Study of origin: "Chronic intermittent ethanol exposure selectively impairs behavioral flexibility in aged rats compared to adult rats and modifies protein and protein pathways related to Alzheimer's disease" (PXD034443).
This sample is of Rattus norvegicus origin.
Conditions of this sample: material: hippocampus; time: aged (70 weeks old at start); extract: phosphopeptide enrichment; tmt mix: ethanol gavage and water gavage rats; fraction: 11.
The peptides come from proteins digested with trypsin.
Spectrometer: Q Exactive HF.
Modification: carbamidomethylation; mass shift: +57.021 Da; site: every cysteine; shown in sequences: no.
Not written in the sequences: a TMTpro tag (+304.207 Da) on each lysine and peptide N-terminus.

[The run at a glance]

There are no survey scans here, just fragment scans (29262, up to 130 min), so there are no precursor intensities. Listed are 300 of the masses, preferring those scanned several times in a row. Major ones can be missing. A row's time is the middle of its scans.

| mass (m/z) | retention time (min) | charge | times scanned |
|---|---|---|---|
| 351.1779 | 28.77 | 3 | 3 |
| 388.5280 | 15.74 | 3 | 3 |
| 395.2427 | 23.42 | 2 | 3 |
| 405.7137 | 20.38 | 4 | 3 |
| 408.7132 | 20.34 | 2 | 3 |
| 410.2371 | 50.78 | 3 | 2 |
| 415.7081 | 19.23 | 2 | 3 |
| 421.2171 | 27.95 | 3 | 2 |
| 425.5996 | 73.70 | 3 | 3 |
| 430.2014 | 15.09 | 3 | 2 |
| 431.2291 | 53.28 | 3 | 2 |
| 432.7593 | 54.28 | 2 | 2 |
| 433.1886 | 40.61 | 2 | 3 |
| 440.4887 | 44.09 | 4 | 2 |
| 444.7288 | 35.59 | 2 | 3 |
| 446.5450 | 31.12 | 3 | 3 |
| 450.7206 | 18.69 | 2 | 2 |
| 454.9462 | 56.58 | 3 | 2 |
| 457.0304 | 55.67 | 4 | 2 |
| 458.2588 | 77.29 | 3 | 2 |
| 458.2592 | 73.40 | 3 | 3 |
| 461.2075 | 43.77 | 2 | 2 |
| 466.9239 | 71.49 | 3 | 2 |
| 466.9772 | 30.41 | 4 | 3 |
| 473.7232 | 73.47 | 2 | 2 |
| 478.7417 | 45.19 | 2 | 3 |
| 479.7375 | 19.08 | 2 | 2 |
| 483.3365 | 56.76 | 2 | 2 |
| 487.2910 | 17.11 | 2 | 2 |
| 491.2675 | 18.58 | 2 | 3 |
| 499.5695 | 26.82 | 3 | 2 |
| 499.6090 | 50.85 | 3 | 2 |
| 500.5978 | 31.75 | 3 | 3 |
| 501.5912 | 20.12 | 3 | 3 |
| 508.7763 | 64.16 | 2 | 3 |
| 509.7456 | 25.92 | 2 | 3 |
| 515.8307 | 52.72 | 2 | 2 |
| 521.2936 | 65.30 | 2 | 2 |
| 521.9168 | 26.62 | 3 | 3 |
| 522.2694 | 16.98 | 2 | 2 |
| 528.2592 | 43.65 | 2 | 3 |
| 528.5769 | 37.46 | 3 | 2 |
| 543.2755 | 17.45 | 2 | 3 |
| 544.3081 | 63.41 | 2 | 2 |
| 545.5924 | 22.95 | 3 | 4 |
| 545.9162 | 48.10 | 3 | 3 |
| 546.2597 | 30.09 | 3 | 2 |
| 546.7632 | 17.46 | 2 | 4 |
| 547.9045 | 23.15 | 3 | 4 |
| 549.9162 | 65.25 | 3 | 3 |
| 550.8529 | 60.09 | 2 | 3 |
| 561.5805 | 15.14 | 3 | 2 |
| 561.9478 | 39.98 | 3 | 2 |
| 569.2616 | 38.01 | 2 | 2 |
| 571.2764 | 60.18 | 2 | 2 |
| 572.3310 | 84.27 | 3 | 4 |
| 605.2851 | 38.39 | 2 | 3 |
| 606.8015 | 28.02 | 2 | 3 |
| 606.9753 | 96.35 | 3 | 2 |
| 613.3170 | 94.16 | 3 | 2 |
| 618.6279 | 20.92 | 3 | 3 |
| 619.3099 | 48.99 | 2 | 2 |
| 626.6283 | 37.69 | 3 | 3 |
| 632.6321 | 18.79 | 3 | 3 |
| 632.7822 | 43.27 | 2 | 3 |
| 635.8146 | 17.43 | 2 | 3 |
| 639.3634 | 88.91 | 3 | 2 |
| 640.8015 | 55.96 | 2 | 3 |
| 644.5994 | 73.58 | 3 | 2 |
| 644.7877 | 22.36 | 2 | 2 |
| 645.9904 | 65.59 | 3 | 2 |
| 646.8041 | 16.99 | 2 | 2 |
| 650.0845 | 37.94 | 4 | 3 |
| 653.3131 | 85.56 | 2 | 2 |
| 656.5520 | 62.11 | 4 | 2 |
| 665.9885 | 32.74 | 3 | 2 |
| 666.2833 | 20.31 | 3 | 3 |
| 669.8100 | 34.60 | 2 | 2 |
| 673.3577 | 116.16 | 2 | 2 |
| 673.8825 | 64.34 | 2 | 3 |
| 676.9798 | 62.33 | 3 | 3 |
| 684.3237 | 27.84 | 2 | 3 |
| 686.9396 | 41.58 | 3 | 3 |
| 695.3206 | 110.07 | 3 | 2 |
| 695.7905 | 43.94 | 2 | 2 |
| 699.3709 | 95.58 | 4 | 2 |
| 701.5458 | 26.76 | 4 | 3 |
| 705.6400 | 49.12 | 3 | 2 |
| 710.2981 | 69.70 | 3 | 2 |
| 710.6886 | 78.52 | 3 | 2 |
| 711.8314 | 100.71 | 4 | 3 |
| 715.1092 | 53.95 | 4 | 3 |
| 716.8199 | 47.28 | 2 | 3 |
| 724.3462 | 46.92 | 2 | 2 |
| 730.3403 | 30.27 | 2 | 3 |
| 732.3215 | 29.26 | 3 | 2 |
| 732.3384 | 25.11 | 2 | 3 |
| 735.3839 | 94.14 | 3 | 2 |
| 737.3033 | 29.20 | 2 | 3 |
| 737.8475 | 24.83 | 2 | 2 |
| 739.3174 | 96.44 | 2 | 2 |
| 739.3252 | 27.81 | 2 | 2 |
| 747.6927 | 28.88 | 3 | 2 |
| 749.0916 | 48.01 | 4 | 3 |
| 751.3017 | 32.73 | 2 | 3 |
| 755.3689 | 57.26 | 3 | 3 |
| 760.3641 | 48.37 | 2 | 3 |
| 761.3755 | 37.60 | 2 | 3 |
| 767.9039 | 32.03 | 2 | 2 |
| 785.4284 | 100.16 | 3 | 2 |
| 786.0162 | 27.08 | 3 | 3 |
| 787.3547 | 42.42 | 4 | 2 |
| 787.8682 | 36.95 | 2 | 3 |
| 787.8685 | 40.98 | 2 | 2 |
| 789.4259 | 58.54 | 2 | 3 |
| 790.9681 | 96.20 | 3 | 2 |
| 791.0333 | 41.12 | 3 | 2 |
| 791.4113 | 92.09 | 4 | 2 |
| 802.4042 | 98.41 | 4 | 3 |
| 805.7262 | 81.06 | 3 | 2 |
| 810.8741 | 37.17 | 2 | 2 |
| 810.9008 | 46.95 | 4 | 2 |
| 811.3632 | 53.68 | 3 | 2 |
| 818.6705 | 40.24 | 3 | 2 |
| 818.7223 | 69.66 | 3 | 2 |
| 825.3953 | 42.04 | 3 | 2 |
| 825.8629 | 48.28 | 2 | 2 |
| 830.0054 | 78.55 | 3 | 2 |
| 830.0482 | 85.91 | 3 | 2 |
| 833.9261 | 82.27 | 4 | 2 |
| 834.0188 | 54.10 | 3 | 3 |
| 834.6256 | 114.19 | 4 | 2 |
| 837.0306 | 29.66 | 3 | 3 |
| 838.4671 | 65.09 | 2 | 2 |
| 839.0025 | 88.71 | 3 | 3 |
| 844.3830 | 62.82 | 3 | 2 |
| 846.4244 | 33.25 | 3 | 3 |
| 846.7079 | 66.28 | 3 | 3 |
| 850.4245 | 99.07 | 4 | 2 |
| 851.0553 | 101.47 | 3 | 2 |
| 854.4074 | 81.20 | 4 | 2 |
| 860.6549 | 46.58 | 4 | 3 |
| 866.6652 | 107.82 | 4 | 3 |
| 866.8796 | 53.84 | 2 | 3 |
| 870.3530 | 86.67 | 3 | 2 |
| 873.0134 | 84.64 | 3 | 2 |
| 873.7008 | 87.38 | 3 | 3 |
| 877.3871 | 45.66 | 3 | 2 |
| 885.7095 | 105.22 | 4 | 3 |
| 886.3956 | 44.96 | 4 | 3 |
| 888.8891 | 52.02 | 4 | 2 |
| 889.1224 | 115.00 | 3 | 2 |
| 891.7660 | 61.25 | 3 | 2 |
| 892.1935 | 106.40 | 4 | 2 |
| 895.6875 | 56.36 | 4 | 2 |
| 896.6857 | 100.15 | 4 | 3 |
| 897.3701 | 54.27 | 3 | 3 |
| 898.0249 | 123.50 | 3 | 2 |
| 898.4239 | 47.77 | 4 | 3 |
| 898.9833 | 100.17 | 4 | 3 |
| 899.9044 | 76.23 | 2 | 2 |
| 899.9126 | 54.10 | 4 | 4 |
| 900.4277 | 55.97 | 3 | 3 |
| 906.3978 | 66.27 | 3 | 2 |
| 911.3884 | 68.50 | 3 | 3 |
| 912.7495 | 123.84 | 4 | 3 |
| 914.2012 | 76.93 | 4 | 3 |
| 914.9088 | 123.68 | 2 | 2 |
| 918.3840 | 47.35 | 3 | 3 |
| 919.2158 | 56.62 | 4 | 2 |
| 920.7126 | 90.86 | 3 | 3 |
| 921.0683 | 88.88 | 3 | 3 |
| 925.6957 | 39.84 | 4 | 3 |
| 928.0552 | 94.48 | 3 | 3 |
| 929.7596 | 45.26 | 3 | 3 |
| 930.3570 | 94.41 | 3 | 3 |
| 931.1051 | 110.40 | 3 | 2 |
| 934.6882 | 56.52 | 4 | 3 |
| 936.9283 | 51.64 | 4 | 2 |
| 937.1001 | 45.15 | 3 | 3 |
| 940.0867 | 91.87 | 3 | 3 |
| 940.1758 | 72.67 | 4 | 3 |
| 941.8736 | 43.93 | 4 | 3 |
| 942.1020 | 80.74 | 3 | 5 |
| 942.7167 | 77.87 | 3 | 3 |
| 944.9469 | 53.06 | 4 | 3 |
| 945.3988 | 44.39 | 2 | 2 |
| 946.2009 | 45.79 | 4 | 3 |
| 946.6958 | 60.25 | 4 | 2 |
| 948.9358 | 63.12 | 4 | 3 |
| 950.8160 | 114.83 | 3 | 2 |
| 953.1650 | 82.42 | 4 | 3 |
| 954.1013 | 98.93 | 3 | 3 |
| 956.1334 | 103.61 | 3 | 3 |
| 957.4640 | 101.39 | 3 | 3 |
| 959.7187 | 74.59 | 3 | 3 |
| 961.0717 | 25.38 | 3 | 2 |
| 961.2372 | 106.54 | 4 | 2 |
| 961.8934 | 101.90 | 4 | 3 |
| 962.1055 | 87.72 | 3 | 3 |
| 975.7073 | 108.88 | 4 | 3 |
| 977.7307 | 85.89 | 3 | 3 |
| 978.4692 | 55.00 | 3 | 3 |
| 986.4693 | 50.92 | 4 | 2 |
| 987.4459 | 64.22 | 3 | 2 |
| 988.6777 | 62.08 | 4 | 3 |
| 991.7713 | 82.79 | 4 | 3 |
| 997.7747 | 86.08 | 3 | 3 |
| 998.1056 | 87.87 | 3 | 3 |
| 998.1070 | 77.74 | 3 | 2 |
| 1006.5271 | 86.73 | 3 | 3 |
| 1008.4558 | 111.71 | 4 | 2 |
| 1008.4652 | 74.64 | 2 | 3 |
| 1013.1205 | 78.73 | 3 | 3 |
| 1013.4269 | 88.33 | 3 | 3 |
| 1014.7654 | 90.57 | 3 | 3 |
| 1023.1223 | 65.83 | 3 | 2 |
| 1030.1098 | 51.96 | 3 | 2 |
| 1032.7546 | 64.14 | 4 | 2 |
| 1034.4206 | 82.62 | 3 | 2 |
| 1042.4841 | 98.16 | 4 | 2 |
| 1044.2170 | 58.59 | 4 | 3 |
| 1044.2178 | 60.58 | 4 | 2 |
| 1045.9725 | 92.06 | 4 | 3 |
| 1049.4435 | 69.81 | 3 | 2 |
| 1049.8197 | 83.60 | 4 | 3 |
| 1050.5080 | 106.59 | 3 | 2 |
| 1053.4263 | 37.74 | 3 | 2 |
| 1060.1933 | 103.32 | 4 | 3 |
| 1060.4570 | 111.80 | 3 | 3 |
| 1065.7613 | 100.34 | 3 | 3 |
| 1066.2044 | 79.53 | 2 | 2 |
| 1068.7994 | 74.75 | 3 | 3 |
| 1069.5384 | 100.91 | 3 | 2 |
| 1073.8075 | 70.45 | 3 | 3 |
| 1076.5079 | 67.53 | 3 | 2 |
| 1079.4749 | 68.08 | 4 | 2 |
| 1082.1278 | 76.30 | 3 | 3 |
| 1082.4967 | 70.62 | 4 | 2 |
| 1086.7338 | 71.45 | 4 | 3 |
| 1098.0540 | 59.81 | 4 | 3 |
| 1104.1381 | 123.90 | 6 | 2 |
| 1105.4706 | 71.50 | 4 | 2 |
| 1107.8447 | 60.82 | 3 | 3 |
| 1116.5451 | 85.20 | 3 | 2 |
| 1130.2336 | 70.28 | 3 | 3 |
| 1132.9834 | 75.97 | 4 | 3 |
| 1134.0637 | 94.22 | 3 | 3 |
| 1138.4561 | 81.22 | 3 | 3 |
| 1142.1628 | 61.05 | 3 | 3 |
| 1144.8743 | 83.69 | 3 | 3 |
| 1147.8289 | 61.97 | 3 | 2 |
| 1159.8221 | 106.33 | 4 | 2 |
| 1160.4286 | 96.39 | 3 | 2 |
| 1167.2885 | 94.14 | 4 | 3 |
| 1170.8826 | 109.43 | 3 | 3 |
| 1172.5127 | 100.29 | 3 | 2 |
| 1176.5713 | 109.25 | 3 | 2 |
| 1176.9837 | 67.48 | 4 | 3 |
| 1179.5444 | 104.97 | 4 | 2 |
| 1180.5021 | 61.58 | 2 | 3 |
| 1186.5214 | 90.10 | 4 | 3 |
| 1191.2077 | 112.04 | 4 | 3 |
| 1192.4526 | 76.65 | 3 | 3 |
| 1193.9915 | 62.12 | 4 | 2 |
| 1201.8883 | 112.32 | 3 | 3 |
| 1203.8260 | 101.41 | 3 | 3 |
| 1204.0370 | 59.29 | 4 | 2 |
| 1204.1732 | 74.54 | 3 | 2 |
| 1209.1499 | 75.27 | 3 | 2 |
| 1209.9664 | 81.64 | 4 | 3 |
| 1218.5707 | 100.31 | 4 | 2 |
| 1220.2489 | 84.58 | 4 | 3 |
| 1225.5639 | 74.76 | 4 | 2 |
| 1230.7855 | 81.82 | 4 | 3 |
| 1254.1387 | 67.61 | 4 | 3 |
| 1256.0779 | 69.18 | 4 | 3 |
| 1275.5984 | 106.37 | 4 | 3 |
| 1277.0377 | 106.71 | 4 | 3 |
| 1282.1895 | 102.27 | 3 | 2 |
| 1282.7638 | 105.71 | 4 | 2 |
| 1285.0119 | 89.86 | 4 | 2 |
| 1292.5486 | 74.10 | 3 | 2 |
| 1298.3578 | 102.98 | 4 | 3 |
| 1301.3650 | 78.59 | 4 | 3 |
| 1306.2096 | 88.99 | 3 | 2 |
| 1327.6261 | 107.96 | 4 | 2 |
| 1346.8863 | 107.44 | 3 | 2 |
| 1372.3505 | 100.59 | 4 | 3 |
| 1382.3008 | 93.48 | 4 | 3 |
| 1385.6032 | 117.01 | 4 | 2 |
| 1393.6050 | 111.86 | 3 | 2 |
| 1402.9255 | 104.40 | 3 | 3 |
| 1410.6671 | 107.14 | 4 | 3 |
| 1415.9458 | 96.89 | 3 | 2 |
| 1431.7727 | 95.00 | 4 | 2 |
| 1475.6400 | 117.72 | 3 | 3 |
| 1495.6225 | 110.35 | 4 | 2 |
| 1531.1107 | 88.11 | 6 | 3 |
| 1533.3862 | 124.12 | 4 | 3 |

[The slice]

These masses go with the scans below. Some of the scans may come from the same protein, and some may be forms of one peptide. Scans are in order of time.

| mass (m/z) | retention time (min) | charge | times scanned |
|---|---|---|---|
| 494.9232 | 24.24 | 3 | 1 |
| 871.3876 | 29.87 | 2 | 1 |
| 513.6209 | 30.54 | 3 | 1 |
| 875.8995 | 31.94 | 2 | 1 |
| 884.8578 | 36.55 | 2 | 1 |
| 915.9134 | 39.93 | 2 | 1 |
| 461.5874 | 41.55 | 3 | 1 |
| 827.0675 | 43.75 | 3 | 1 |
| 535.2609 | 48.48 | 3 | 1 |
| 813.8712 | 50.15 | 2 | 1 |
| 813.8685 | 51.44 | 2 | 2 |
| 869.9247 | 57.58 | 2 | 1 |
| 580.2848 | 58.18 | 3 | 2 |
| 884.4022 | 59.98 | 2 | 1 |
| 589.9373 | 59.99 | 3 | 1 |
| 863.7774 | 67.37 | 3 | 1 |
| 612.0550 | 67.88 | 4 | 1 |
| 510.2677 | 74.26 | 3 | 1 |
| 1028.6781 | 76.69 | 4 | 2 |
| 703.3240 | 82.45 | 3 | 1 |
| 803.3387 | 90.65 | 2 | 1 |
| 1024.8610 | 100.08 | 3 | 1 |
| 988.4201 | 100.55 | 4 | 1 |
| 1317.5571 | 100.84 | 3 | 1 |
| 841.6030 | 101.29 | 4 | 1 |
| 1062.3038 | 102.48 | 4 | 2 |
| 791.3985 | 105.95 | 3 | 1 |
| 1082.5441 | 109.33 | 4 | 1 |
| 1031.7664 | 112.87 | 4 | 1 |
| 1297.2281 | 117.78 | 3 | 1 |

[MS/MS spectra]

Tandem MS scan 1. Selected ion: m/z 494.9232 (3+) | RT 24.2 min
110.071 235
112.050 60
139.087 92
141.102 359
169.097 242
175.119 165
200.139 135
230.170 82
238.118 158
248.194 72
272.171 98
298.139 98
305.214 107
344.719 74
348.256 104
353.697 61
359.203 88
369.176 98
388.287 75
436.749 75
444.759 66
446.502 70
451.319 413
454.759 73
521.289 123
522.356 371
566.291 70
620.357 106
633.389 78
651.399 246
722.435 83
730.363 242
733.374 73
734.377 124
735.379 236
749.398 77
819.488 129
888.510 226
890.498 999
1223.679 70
Fragment annotation:
cleaved tag	305.214
y1	451.319
y2	522.356
b3	566.291
y3-H2O	633.389
y3	651.399
b5-H3PO4	734.377
y5-H3PO4	819.488
Candidates, best first:
1. GM(ox)GVS(ph)EAK	0.50

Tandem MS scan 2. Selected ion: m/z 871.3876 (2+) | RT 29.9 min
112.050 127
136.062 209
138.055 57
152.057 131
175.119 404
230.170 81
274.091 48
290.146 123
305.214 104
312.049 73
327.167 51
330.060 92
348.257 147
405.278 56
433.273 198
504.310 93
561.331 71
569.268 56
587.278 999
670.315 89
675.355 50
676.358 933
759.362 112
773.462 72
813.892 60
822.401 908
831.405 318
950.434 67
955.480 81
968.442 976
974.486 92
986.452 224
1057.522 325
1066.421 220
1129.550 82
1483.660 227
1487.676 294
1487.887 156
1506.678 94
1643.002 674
Fragment annotation:
y1	175.119
y2	290.146
cleaved tag	305.214
a1	405.278
b1	433.273
b2	504.310
b3	561.331
y5-H2O	569.268
y5	587.278
y6-H3PO4	670.315
b4	676.358
prec-H3PO4 2+	822.401
y9-H3PO4	968.442
b7	974.486
b8-H3PO4	1057.522
y9	1066.421
Candidates, best first:
1. QAGDPSNT(ph)PAEDR	0.99

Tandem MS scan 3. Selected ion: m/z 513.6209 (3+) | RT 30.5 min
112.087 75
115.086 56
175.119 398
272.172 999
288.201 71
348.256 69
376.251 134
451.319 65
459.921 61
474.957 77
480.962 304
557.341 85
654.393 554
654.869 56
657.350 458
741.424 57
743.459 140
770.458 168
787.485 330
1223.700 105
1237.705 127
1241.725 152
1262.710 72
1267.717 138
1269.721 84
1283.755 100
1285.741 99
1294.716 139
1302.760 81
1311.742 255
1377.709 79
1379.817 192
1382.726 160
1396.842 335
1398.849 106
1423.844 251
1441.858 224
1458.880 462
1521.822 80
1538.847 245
Fragment annotation:
imm(R-NH3)	112.087
y1	175.119
prec-H3PO4 3+	480.962
y5	557.341
y6	654.393
y7	741.424
b4-H3PO4	787.485
prec	1538.847
Candidates, best first:
1. RRT(ph)SPPVSVR	0.55
2. RRTS(ph)PPVSVR	0.35

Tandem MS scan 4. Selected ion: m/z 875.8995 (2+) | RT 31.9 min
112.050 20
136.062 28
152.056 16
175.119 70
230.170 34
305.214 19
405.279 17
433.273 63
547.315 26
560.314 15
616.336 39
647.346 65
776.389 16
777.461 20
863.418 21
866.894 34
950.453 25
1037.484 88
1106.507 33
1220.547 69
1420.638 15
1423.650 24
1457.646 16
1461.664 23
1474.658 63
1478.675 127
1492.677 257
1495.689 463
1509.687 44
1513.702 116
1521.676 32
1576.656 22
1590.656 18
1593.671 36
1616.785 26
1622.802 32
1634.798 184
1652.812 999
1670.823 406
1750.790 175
Fragment annotation:
y1	175.119
cleaved tag	305.214
a1	405.279
b1	433.273
b2	547.315
y6	560.314
b3-H3PO4	616.336
y7	647.346
y8	776.389
y9	863.418
prec-H2O 2+	866.894
y10	950.453
y11	1037.484
y12-H3PO4	1106.507
y13-H3PO4	1220.547
prec	1750.790
Candidates, best first:
1. QNS(ph)SSSESGGSIAR	0.98

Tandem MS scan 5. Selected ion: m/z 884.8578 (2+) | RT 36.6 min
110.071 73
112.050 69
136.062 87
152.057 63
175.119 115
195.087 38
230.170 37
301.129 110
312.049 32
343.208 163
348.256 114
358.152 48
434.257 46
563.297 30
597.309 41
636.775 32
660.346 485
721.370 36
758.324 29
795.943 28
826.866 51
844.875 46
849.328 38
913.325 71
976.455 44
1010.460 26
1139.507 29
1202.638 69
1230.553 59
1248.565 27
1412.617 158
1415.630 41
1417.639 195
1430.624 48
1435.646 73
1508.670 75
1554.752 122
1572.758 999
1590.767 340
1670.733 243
Fragment annotation:
y1	175.119
y3	343.208
b1	434.257
b2	563.297
y7-H3PO4	597.309
b4	721.370
b7-H3PO4	976.455
Candidates, best first:
1. EEGTGES(ph)AGGS(ph)PAR	0.90

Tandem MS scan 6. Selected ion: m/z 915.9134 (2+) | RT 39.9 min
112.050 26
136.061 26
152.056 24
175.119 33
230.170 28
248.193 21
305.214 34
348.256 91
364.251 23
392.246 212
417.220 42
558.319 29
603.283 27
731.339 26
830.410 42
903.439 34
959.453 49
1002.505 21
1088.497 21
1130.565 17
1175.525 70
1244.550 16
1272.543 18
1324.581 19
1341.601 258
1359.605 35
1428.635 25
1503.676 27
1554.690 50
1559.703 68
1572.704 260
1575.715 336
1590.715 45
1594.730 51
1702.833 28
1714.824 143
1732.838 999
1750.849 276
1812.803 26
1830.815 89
Fragment annotation:
y1	175.119
cleaved tag	305.214
a1	364.251
b1	392.246
y4	417.220
b3-H3PO4	558.319
y6	603.283
y7	731.339
y8	830.410
b6-H3PO4	903.439
y9	959.453
b7-H3PO4	1002.505
y10	1088.497
b8-H3PO4	1130.565
y11	1175.525
y12-H3PO4	1244.550
y13-H3PO4	1341.601
prec	1830.815
Candidates, best first:
1. SPS(ph)SEEVQGENAGR	0.95

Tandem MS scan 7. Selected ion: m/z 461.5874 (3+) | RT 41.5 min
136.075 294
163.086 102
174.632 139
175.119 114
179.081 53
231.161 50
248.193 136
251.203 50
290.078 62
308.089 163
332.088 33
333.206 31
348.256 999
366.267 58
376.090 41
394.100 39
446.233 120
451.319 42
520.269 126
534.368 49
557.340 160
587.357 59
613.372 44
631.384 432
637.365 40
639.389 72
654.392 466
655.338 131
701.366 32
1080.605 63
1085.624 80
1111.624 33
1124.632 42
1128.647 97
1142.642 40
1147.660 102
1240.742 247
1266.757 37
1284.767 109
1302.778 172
Fragment annotation:
y1	175.119
b1 2+	231.161
a2	534.368
y5	557.340
b3-H3PO4	631.384
y6-NH3	637.365
y6	654.392
a3	701.366
Candidates, best first:
1. RTS(ph)PPVSVR	0.90
2. RT(ph)SPPVSVR	0.05

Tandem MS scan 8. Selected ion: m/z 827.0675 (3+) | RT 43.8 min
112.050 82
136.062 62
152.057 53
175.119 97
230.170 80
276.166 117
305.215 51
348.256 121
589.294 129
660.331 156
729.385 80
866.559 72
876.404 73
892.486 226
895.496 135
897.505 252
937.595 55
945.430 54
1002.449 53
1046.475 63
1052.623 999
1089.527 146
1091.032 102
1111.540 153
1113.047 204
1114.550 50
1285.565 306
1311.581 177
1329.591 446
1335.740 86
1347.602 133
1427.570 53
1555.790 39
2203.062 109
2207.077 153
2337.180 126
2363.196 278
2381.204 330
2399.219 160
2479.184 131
Fragment annotation:
y1	175.119
y2	276.166
cleaved tag	305.215
y5	589.294
y6	660.331
b2	866.559
y8	876.404
b3	937.595
y9-H3PO4	945.430
y10-H3PO4	1046.475
b4	1052.623
y13-H3PO4	1329.591
b7	1335.740
y13	1427.570
b16-H3PO4	2207.077
prec	2479.184
Candidates, best first:
1. KEADPGETS(ph)SEAPSETR	0.90

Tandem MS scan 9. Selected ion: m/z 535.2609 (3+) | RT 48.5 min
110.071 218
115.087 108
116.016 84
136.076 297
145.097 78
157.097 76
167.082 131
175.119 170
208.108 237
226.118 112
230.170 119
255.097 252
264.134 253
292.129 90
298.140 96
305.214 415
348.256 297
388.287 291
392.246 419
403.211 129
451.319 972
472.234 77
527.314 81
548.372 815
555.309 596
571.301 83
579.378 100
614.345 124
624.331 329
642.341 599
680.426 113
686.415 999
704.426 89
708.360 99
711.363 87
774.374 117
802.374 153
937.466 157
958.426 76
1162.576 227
Fragment annotation:
imm(Y)	136.076
cleaved tag	305.214
b1	392.246
y1	451.319
a2	527.314
y2	548.372
b2	555.309
a3	614.345
b3-H2O	624.331
b3	642.341
y4-H3PO4	704.426
a4	774.374
b4	802.374
b6-H3PO4	958.426
Candidates, best first:
1. SYSCSS(ph)PK	0.85
2. SYSCS(ph)SPK	0.15

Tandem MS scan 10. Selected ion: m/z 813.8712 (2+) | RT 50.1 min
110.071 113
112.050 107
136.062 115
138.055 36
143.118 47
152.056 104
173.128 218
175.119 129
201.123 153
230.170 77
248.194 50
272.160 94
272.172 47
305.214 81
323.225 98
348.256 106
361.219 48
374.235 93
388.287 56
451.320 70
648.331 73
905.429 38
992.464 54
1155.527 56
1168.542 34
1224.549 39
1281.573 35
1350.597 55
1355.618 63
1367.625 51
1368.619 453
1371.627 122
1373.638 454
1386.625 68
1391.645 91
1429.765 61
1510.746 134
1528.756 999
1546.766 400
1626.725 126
Fragment annotation:
y1	175.119
cleaved tag	305.214
y3	361.219
y6	648.331
y9	905.429
y10	992.464
y11	1155.527
b9-H3PO4	1168.542
prec	1626.725
Candidates, best first:
1. S(ph)YSAGEASEVSR	0.90

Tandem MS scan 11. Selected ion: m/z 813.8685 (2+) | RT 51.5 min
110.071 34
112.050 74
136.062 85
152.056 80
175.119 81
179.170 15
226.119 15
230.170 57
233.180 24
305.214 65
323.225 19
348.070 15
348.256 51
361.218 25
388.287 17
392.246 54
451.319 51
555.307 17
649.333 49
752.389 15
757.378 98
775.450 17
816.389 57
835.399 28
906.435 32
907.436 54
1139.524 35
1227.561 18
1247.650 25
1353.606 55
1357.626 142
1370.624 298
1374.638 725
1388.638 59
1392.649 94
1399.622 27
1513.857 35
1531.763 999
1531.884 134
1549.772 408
Fragment annotation:
y1	175.119
cleaved tag	305.214
y3	361.218
b1	392.246
b2	555.307
b5-H3PO4	752.389
y8-H2O	816.389
Candidates, best first:
1. SYS(ph)AGEASEVSR	0.55
2. SYSAGEAS(ph)EVSR	0.35

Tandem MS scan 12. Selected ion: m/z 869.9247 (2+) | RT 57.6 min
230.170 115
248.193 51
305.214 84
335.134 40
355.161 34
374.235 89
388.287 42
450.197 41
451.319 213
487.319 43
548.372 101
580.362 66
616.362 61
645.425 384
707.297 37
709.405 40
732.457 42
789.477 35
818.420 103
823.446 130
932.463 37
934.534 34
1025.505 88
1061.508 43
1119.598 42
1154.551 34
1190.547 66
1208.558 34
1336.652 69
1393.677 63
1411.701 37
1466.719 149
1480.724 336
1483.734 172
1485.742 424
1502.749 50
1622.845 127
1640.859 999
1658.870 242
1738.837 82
Fragment annotation:
cleaved tag	305.214
y1	451.319
b2-H3PO4	487.319
y2	580.362
b3-H3PO4	616.362
y3	709.405
b5-H3PO4	818.420
y4	823.446
b6-H3PO4	932.463
y6	1025.505
b7-H3PO4	1061.508
y7	1154.551
b8-H3PO4	1190.547
prec	1738.837
Candidates, best first:
1. S(ph)LESDNEEK	0.99

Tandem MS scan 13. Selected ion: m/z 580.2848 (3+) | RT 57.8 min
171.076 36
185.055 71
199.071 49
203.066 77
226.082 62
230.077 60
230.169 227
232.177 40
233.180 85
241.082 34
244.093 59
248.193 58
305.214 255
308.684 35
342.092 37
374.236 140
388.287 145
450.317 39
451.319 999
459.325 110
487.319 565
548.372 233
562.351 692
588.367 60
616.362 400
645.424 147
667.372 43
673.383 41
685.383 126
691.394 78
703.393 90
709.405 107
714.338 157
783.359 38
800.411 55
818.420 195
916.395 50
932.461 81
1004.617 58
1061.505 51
Fragment annotation:
int. SD-H2O	185.055
int. SD	203.066
int. NE-H2O	226.082
int. DN	230.077
int. NE	244.093
cleaved tag	305.214
y1	451.319
b2-H3PO4	487.319
y2-H2O	562.351
b3-H3PO4	616.362
y3-H2O	691.394
b4-H3PO4	703.393
y3	709.405
b3	714.338
b4-H2O	783.359
b5-H3PO4	818.420
b5	916.395
b6-H3PO4	932.461
b7-H3PO4	1061.505
Candidates, best first:
1. S(ph)LESDNEEK	0.99

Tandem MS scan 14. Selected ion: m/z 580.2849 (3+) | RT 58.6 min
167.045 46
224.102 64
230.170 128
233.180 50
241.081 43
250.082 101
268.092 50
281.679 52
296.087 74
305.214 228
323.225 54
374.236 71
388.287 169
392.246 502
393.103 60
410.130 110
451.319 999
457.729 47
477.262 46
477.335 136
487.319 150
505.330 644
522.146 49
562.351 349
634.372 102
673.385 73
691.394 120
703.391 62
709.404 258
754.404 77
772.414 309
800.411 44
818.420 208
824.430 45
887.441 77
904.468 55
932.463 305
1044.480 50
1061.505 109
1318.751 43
Fragment annotation:
y2-H2O 2+	281.679
cleaved tag	305.214
b1	392.246
int. LES(ph)	410.130
y1	451.319
a2	477.335
b2-H2O	487.319
b2	505.330
y2-H2O	562.351
b3	634.372
y3-H2O	691.394
b4-H3PO4	703.391
y3	709.404
b5-H3PO4	818.420
b6-H3PO4	932.463
b7-H3PO4	1061.505
Candidates, best first:
1. SLES(ph)DNEEK	0.99

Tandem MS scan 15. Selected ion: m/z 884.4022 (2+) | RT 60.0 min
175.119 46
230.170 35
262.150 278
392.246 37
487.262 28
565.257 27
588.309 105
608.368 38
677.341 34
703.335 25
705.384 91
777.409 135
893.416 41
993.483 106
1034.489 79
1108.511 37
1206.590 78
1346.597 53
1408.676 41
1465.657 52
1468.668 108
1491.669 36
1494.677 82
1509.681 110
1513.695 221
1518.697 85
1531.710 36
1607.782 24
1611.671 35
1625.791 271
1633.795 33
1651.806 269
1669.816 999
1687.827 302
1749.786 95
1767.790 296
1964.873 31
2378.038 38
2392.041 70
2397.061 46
Fragment annotation:
y1	175.119
y2	262.150
b1	392.246
y5	565.257
b4-H3PO4	677.341
y7	777.409
b6-H3PO4	893.416
y9	993.483
y10	1108.511
b11-H3PO4	1408.676
prec	1767.790
Candidates, best first:
1. STS(ph)DTDLVTSDSR	0.70
2. ST(ph)SDTDLVTSDSR	0.25

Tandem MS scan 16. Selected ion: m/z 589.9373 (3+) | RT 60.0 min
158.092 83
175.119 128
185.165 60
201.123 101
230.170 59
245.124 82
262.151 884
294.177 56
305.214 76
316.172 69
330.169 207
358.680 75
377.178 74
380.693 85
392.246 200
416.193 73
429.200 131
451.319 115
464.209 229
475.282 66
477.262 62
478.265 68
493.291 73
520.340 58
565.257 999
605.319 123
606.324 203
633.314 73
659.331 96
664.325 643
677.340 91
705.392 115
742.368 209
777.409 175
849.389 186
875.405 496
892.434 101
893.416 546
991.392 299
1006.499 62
Fragment annotation:
y1-NH3	158.092
y1	175.119
int. VT	201.123
y2-NH3	245.124
y2	262.151
cleaved tag	305.214
y3	377.178
y7-NH3 2+	380.693
b1	392.246
y4	464.209
b2-H2O	475.282
b2	493.291
y5	565.257
y6	664.325
b4-H3PO4	677.340
y7	777.409
y8-NH3	875.405
y8	892.434
b6-H3PO4	893.416
b6	991.392
b7-H3PO4	1006.499
Candidates, best first:
1. STS(ph)DTDLVTSDSR	0.85
2. STSDT(ph)DLVTSDSR	0.10

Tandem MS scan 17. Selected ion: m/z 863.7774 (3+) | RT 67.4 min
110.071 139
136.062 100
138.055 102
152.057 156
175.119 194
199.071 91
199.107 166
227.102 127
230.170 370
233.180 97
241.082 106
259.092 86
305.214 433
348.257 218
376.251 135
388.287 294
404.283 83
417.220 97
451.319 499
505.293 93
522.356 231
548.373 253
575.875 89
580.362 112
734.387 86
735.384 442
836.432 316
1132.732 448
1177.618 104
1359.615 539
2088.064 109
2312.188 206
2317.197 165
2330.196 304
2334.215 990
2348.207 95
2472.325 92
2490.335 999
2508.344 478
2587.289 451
Fragment annotation:
y1	175.119
cleaved tag	305.214
b1	404.283
y4	417.220
b5-H3PO4	1132.732
y13	1359.615
y17-H3PO4	2088.064
b17-H3PO4	2317.197
Candidates, best first:
1. VNLKS(ph)PSSEEVQGENAGR	0.55

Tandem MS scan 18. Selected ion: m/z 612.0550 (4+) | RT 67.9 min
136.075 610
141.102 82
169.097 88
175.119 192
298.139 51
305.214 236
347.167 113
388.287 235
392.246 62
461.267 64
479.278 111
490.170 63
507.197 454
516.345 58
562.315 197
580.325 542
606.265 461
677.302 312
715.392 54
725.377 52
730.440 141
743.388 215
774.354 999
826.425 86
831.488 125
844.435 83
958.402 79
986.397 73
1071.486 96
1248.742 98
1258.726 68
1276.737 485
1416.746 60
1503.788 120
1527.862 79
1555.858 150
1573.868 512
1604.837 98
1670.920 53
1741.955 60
Fragment annotation:
imm(Y)	136.075
int. PA-CO	141.102
int. PA	169.097
y1	175.119
cleaved tag	305.214
y3	347.167
b1	392.246
b2-H2O	461.267
b2	479.278
y4-NH3	490.170
y4	507.197
b3-H2O	562.315
b3	580.325
y5	606.265
y6	677.302
a4	715.392
b4-H2O	725.377
b4	743.388
y7	774.354
b5-H2O	826.425
b5	844.435
y9-H3PO4	958.402
y10-H3PO4	1071.486
a6	1248.742
b6-H2O	1258.726
b6	1276.737
y11-H3PO4	1503.788
b9-H3PO4	1573.868
y12-H3PO4	1604.837
b10-H3PO4	1670.920
b11-H3PO4	1741.955
Candidates, best first:
1. SSTYTKLS(ph)DPAVCGDR	0.99

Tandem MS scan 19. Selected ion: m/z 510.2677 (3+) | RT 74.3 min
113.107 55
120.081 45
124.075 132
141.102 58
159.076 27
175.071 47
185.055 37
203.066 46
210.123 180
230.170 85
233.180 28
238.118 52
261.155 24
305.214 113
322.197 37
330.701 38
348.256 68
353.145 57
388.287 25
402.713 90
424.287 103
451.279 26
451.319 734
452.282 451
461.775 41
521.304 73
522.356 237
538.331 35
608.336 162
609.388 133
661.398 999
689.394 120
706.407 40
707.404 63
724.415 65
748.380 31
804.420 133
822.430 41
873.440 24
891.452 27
Fragment annotation:
imm(F)	120.081
int. SA	159.076
int. DS-CO	175.071
int. DS-H2O	185.055
int. DS	203.066
cleaved tag	305.214
a1	424.287
y1	451.319
b1	452.282
b2-H3PO4	521.304
y2	522.356
b3-H3PO4	608.336
y3	609.388
y4-H2O	706.407
b4-H3PO4	707.404
y4	724.415
b5-H3PO4	822.430
Candidates, best first:
1. FS(ph)SVDSAK	0.80
2. FSS(ph)VDSAK	0.20

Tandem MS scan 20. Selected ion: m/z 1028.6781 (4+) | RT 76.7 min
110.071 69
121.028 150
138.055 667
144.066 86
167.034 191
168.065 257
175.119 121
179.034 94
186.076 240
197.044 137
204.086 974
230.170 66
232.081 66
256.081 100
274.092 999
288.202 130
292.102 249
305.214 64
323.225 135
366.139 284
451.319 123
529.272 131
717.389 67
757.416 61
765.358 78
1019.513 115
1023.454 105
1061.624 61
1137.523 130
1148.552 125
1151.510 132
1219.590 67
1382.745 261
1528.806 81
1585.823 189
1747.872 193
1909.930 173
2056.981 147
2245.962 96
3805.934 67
Fragment annotation:
y1	175.119
y2	288.202
cleaved tag	305.214
y6	717.389
b4	765.358
y9	1019.513
b7	1023.454
y10	1148.552
b8	1151.510
y11	1219.590
Candidates, best first:
1. SEEDSGNQS(ph)CEQIPDGGAGGGGSDSEAESSQSNLDLR via the M+1 peak	0.35
2. SEEDSGNQSCEQIPDGGAGGGGS(ph)DSEAESSQSNLDLR via the M+1 peak	0.25
3. SEEDSGNQSCEQIPDGGAGGGGSDS(ph)EAESSQSNLDLR via the M+1 peak	0.25

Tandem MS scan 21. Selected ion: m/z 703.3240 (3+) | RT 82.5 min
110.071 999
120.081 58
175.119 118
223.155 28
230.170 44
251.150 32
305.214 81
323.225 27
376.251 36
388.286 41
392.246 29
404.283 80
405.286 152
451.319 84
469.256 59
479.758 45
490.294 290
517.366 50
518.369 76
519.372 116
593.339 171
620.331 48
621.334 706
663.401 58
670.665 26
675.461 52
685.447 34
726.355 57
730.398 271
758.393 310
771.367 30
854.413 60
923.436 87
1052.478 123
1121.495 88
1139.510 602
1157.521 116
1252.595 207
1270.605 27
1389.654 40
Fragment annotation:
imm(H)	110.071
imm(F)	120.081
y1	175.119
int. HI-CO	223.155
int. HI	251.150
cleaved tag	305.214
b1	376.251
y3	469.256
b6 2+	479.758
b2	490.294
a3	593.339
b3	621.334
prec-H3PO4 3+	670.665
y5	726.355
a4	730.398
b4	758.393
b11-H3PO4 2+	771.367
y6	854.413
y7-H3PO4	923.436
y8-H3PO4	1052.478
y9-H3PO4	1139.510
y10-H3PO4	1252.595
y11-H3PO4	1389.654
Candidates, best first:
1. ANMHISES(ph)QQEFFR	0.99

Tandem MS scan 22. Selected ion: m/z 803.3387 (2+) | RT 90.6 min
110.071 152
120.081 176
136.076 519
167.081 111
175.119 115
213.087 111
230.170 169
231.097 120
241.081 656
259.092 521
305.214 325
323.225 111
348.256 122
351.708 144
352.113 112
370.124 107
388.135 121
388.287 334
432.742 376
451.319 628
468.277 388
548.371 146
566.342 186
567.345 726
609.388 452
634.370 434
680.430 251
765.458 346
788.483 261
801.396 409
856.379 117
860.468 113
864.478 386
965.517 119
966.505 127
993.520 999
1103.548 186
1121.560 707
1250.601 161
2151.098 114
Fragment annotation: no ion series assigned
Candidates, best first: no reliable match

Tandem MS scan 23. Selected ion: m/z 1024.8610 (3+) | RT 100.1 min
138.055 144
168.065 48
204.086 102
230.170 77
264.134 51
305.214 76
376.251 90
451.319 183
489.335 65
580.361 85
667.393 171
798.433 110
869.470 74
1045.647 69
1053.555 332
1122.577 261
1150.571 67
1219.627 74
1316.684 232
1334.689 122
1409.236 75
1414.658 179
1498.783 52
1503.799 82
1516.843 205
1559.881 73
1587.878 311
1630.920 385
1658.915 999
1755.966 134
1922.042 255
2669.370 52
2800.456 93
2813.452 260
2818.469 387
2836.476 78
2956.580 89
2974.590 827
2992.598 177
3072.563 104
Fragment annotation: no ion series assigned
Candidates, best first: not identified

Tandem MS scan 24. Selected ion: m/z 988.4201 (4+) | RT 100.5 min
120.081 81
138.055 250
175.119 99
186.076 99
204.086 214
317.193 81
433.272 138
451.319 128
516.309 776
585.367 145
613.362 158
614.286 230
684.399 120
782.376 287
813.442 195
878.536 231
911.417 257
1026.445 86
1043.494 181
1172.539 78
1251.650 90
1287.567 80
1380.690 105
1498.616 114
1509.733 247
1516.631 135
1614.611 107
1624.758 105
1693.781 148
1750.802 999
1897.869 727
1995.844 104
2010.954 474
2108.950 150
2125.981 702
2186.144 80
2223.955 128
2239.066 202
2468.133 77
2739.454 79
Fragment annotation:
imm(F)	120.081
y1	175.119
y3	317.193
b2	433.272
b3-H3PO4	516.309
b4-H3PO4	613.362
b3	614.286
b5-H3PO4	684.399
b5	782.376
b6-H3PO4	813.442
y5	878.536
b6	911.417
b7	1026.445
b8-H3PO4	1043.494
b9-H3PO4	1172.539
y8	1251.650
b10-H3PO4	1287.567
y9	1380.690
y10	1509.733
b12-H3PO4	1516.631
b12	1614.611
y11	1624.758
y12-H3PO4	1693.781
y13-H3PO4	1750.802
y14-H3PO4	1897.869
y14	1995.844
y15-H3PO4	2010.954
y16-H3PO4	2125.981
y16	2223.955
y17-H3PO4	2239.066
y19-H3PO4	2468.133
Candidates, best first:
1. GAT(ph)PAEDDEDNDIDLFGS(ph)DEEEEDKEAAR	0.99

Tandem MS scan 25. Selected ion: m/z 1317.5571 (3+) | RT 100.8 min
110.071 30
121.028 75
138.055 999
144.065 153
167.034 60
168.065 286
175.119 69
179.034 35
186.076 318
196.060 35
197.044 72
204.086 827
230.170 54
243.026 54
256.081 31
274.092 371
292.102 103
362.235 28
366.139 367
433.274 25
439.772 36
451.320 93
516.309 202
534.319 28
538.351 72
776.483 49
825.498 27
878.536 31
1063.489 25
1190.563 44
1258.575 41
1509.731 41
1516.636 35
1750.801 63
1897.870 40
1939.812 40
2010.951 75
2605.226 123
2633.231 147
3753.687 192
Same neutral mass as scan 24, in a different charge state and at about the same time. Recurring here: scan 24's b2, y1, y5 and y10.
Fragment annotation:
y1	175.119
b1	362.235
b2	433.274
y5 2+	439.772
b3-H3PO4	516.309
y5	878.536
y16-H3PO4 2+	1063.489
y10	1509.731
b12-H3PO4	1516.636
y13-H3PO4	1750.801
y14-H3PO4	1897.870
y15-H3PO4	2010.951
Candidates, best first:
1. GAT(ph)PAEDDEDNDIDLFGS(ph)DEEEEDKEAAR	0.90

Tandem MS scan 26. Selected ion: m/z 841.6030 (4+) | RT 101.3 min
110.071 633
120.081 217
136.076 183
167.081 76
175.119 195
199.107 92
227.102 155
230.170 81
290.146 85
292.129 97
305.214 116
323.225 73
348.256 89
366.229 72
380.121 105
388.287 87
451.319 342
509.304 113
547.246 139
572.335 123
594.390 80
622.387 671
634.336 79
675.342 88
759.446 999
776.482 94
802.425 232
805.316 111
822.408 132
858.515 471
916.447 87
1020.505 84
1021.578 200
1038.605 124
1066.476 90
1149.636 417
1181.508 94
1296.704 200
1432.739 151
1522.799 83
Fragment annotation: no ion series assigned
Candidates, best first: no reliable match

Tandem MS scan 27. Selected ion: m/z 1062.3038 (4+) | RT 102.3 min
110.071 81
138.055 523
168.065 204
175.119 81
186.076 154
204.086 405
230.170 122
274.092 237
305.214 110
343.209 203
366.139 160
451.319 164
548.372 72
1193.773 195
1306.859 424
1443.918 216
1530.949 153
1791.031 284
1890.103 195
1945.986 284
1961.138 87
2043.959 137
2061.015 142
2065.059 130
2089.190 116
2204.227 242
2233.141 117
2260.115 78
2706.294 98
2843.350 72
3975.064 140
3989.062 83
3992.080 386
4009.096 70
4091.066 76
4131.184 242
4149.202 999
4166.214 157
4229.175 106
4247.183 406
Fragment annotation:
imm(H)	110.071
y1	175.119
cleaved tag	305.214
y3	343.209
b5	1193.773
b6	1306.859
b7	1443.918
b8	1530.949
b10	1791.031
b11	1890.103
y18-H3PO4	1945.986
b12	1961.138
y18	2043.959
b13	2089.190
Candidates, best first:
1. KLETLLHSMEVAQNGVAKEEGTGESAGGS(ph)PAR	0.65
2. KLETLLHSMEVAQNGVAKEEGTGES(ph)AGGSPAR	0.20
3. KLETLLHSMEVAQNGVAKEEGT(ph)GESAGGSPAR	0.05

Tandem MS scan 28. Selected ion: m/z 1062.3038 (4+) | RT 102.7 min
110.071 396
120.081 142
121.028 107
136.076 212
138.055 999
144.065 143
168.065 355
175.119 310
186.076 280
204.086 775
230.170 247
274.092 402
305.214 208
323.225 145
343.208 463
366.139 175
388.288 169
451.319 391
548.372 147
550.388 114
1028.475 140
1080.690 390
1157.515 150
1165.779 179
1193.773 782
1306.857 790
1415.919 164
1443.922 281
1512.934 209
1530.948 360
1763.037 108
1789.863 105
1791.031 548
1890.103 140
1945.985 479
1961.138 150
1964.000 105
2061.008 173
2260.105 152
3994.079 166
Fragment annotation:
imm(H)	110.071
y1	175.119
cleaved tag	305.214
y3	343.208
y12-H3PO4	1028.475
b4	1080.690
y13-H3PO4	1157.515
a5	1165.779
b5	1193.773
b6	1306.857
a7	1415.919
b7	1443.922
b8-H2O	1512.934
b8	1530.948
a10	1763.037
b10	1791.031
b11	1890.103
y18-H3PO4	1945.985
b12	1961.138
Candidates, best first:
1. KLETLLHSMEVAQNGVAKEEGTGESAGGS(ph)PAR	0.65
2. KLETLLHSMEVAQNGVAKEEGTGES(ph)AGGSPAR	0.20

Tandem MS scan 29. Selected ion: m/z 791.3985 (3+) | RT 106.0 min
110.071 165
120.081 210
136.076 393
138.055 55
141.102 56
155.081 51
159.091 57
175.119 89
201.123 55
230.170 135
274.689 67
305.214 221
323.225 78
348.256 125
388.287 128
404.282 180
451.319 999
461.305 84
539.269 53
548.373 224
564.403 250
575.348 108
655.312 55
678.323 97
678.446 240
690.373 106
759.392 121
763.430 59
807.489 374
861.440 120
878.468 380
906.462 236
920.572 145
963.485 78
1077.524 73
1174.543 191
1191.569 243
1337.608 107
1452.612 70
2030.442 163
Fragment annotation:
imm(F)	120.081
imm(Y)	136.076
cleaved tag	305.214
b1	404.282
y1	451.319
b2	461.305
y2	564.403
b3	575.348
y3	678.446
b4	690.373
b5-H3PO4	759.392
y4	807.489
b6-H3PO4	906.462
y5	920.572
b7-H3PO4	963.485
b8-H3PO4	1077.524
b9-H3PO4	1191.569
b10	1452.612
Candidates, best first:
1. VGNDS(ph)FGNNYIENLK	0.99

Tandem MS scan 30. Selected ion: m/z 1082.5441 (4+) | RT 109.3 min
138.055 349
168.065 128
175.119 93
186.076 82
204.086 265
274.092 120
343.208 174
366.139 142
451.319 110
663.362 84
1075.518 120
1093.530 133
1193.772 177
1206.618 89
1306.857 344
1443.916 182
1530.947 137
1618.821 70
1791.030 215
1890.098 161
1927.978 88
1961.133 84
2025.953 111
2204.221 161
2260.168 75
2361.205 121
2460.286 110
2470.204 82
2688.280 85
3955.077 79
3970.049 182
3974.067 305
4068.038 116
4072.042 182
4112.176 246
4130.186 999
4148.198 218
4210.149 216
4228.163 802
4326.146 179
Fragment annotation:
y1	175.119
y3	343.208
b5	1193.772
b6	1306.857
b7	1443.916
b8	1530.947
b10	1791.030
b11	1890.098
b12	1961.133
y18-H3PO4	2025.953
b14	2204.221
Candidates, best first:
1. KLETLLHSMEVAQN(deam)GVAKEEGT(ph)GESAGGS(ph)PAR	0.80
2. KLETLLHSMEVAQNGVAKEEGTGES(ph)AGGS(ph)PAR via the M+1 peak	0.05

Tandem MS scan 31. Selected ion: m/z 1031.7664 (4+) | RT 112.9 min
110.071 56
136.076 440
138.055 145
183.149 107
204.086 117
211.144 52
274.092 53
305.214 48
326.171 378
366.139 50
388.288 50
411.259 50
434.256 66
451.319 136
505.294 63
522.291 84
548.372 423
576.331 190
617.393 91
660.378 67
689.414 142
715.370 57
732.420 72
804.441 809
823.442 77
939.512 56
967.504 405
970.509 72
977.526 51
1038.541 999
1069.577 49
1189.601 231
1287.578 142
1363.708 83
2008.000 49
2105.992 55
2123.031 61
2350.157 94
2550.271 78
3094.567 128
Fragment annotation:
imm(H)	110.071
imm(Y)	136.076
int. PI-CO	183.149
int. PI	211.144
cleaved tag	305.214
int. PID	326.171
b1	434.256
y1	451.319
b2	505.294
y2	548.372
b3	576.331
y3-H3PO4	617.393
b4	689.414
y3	715.370
y4-H3PO4	732.420
b5	804.441
a6	939.512
b6	967.504
y7-H3PO4	977.526
b7	1038.541
y9-H3PO4	1189.601
y9	1287.578
b10	1363.708
y18-H3PO4	2008.000
y18	2105.992
y19-H3PO4	2123.031
y21-H3PO4	2350.157
y23-H3PO4	2550.271
Candidates, best first:
1. EAALDYAPIDITVNLDAGASHGPLQPDSASDS(ph)PK	0.99

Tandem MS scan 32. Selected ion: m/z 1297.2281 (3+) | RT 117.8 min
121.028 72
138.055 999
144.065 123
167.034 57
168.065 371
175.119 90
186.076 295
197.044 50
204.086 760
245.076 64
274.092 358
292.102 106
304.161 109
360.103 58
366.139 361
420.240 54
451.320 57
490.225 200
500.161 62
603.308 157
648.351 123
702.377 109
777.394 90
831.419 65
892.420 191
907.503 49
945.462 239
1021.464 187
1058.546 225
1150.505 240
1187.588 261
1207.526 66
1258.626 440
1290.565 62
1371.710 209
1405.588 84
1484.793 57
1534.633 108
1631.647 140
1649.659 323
Fragment annotation:
y1	175.119
int. DE	245.076
y2	304.161
int. DED	360.103
b1	420.240
y4	490.225
y5	603.308
b3	648.351
y6	702.377
b4	777.394
y7	831.419
b5	892.420
y8	945.462
b6	1021.464
y9	1058.546
b7	1150.505
y10	1187.588
b8	1207.526
y11	1258.626
b9-H3PO4	1290.565
y12	1371.710
b10-H3PO4	1405.588
y13	1484.793
b11-H3PO4	1534.633
b12-H3PO4	1649.659
Candidates, best first:
1. DLDEDEEGT(ph)DEDVEADEDLLAELNEVLGEER	0.99

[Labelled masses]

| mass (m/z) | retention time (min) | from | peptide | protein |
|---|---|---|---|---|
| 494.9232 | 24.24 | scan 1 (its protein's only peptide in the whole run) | GM(ox)GVS(ph)EAK (uncertain) | Rhoxf2b, if the peptide is right (rests on one peptide) |
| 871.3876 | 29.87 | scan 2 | QAGDPSNT(ph)PAEDR | Snph |
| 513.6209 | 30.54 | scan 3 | RRT(ph)SPPVSVR (site uncertain) | Snph |
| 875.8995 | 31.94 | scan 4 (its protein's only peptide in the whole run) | QNS(ph)SSSESGGSIAR | Eps8 (rests on one peptide) |
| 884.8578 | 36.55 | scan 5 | EEGTGES(ph)AGGS(ph)PAR | Snph |
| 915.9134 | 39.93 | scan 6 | SPS(ph)SEEVQGENAGR | Plcb1 |
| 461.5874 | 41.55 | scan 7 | RTS(ph)PPVSVR (site uncertain) | Snph |
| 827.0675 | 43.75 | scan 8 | KEADPGETS(ph)SEAPSETR | Plcb1 |
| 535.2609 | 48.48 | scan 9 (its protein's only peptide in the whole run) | SYSCSS(ph)PK (site uncertain) | Arhgef28 (rests on one peptide) |
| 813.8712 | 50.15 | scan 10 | S(ph)YSAGEASEVSR | Hecw1 |
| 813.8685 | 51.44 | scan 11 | SYS(ph)AGEASEVSR (site uncertain) | Hecw1 |
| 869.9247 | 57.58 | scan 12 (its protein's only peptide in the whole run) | S(ph)LESDNEEK | L1cam (rests on one peptide) |
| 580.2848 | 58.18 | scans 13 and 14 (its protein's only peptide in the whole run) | S(ph)LESDNEEK | L1cam (rests on one peptide) |
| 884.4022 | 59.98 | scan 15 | STS(ph)DTDLVTSDSR (site uncertain) | Hecw1 |
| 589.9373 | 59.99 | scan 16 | STS(ph)DTDLVTSDSR (site uncertain) | Hecw1 |
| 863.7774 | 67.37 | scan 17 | VNLKS(ph)PSSEEVQGENAGR (uncertain) | Plcb1, if the peptide is right |
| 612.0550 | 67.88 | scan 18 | SSTYTKLS(ph)DPAVCGDR | Snph |
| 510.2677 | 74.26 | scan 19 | FS(ph)SVDSAK (site uncertain) | Hecw1 |
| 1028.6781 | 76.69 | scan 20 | SEEDSGNQS(ph)CEQIPDGGAGGGGSDSEAESSQSNLDLR via the M+1 peak (site uncertain) | Hecw1 |
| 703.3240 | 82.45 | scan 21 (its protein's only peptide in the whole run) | ANMHISES(ph)QQEFFR | C13h1orf21 (rests on one peptide) |
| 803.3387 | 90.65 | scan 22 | not assigned | - |
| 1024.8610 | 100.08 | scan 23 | not assigned | - |
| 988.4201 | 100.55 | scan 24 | GAT(ph)PAEDDEDNDIDLFGS(ph)DEEEEDKEAAR | Pycr3 |
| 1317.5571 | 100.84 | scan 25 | GAT(ph)PAEDDEDNDIDLFGS(ph)DEEEEDKEAAR | Pycr3 |
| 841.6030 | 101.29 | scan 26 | not assigned | - |
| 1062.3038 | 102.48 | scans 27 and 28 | KLETLLHSMEVAQNGVAKEEGTGESAGGS(ph)PAR (site uncertain) | Snph |
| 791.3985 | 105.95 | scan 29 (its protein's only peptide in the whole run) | VGNDS(ph)FGNNYIENLK | Rbks (rests on one peptide) |
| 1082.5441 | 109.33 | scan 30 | KLETLLHSMEVAQN(deam)GVAKEEGT(ph)GESAGGS(ph)PAR (modification uncertain) | Snph |
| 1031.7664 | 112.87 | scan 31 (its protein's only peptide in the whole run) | EAALDYAPIDITVNLDAGASHGPLQPDSASDS(ph)PK | Kcnb2 (rests on one peptide) |
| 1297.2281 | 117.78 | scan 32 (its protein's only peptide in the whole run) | DLDEDEEGT(ph)DEDVEADEDLLAELNEVLGEER | Cc2d1a (rests on one peptide) |

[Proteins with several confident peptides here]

- Scans 2, 3, 5, 7, 18, 27, 28 and 30: 6 peptides of Syntaphilin (Snph, B5DF41). These scans cover residues 17-26, 176-207 and 212-240 of its 504 residues.
- Scans 6 and 8: 2 peptides of 1-phosphatidylinositol 4,5-bisphosphate phosphodiesterase beta-1 (Plcb1, P10687). These scans cover residues 840-856 and 1197-1210 of its 1216 residues. Scan 17 may belong here too.
- Scans 10, 11, 15, 16, 19 and 20: 4 peptides of HECT-type E3 ubiquitin transferase (Hecw1, A6K9C4). These scans cover residues 67-79, 716-723, 894-930 and 1070-1081 of its 1603 residues.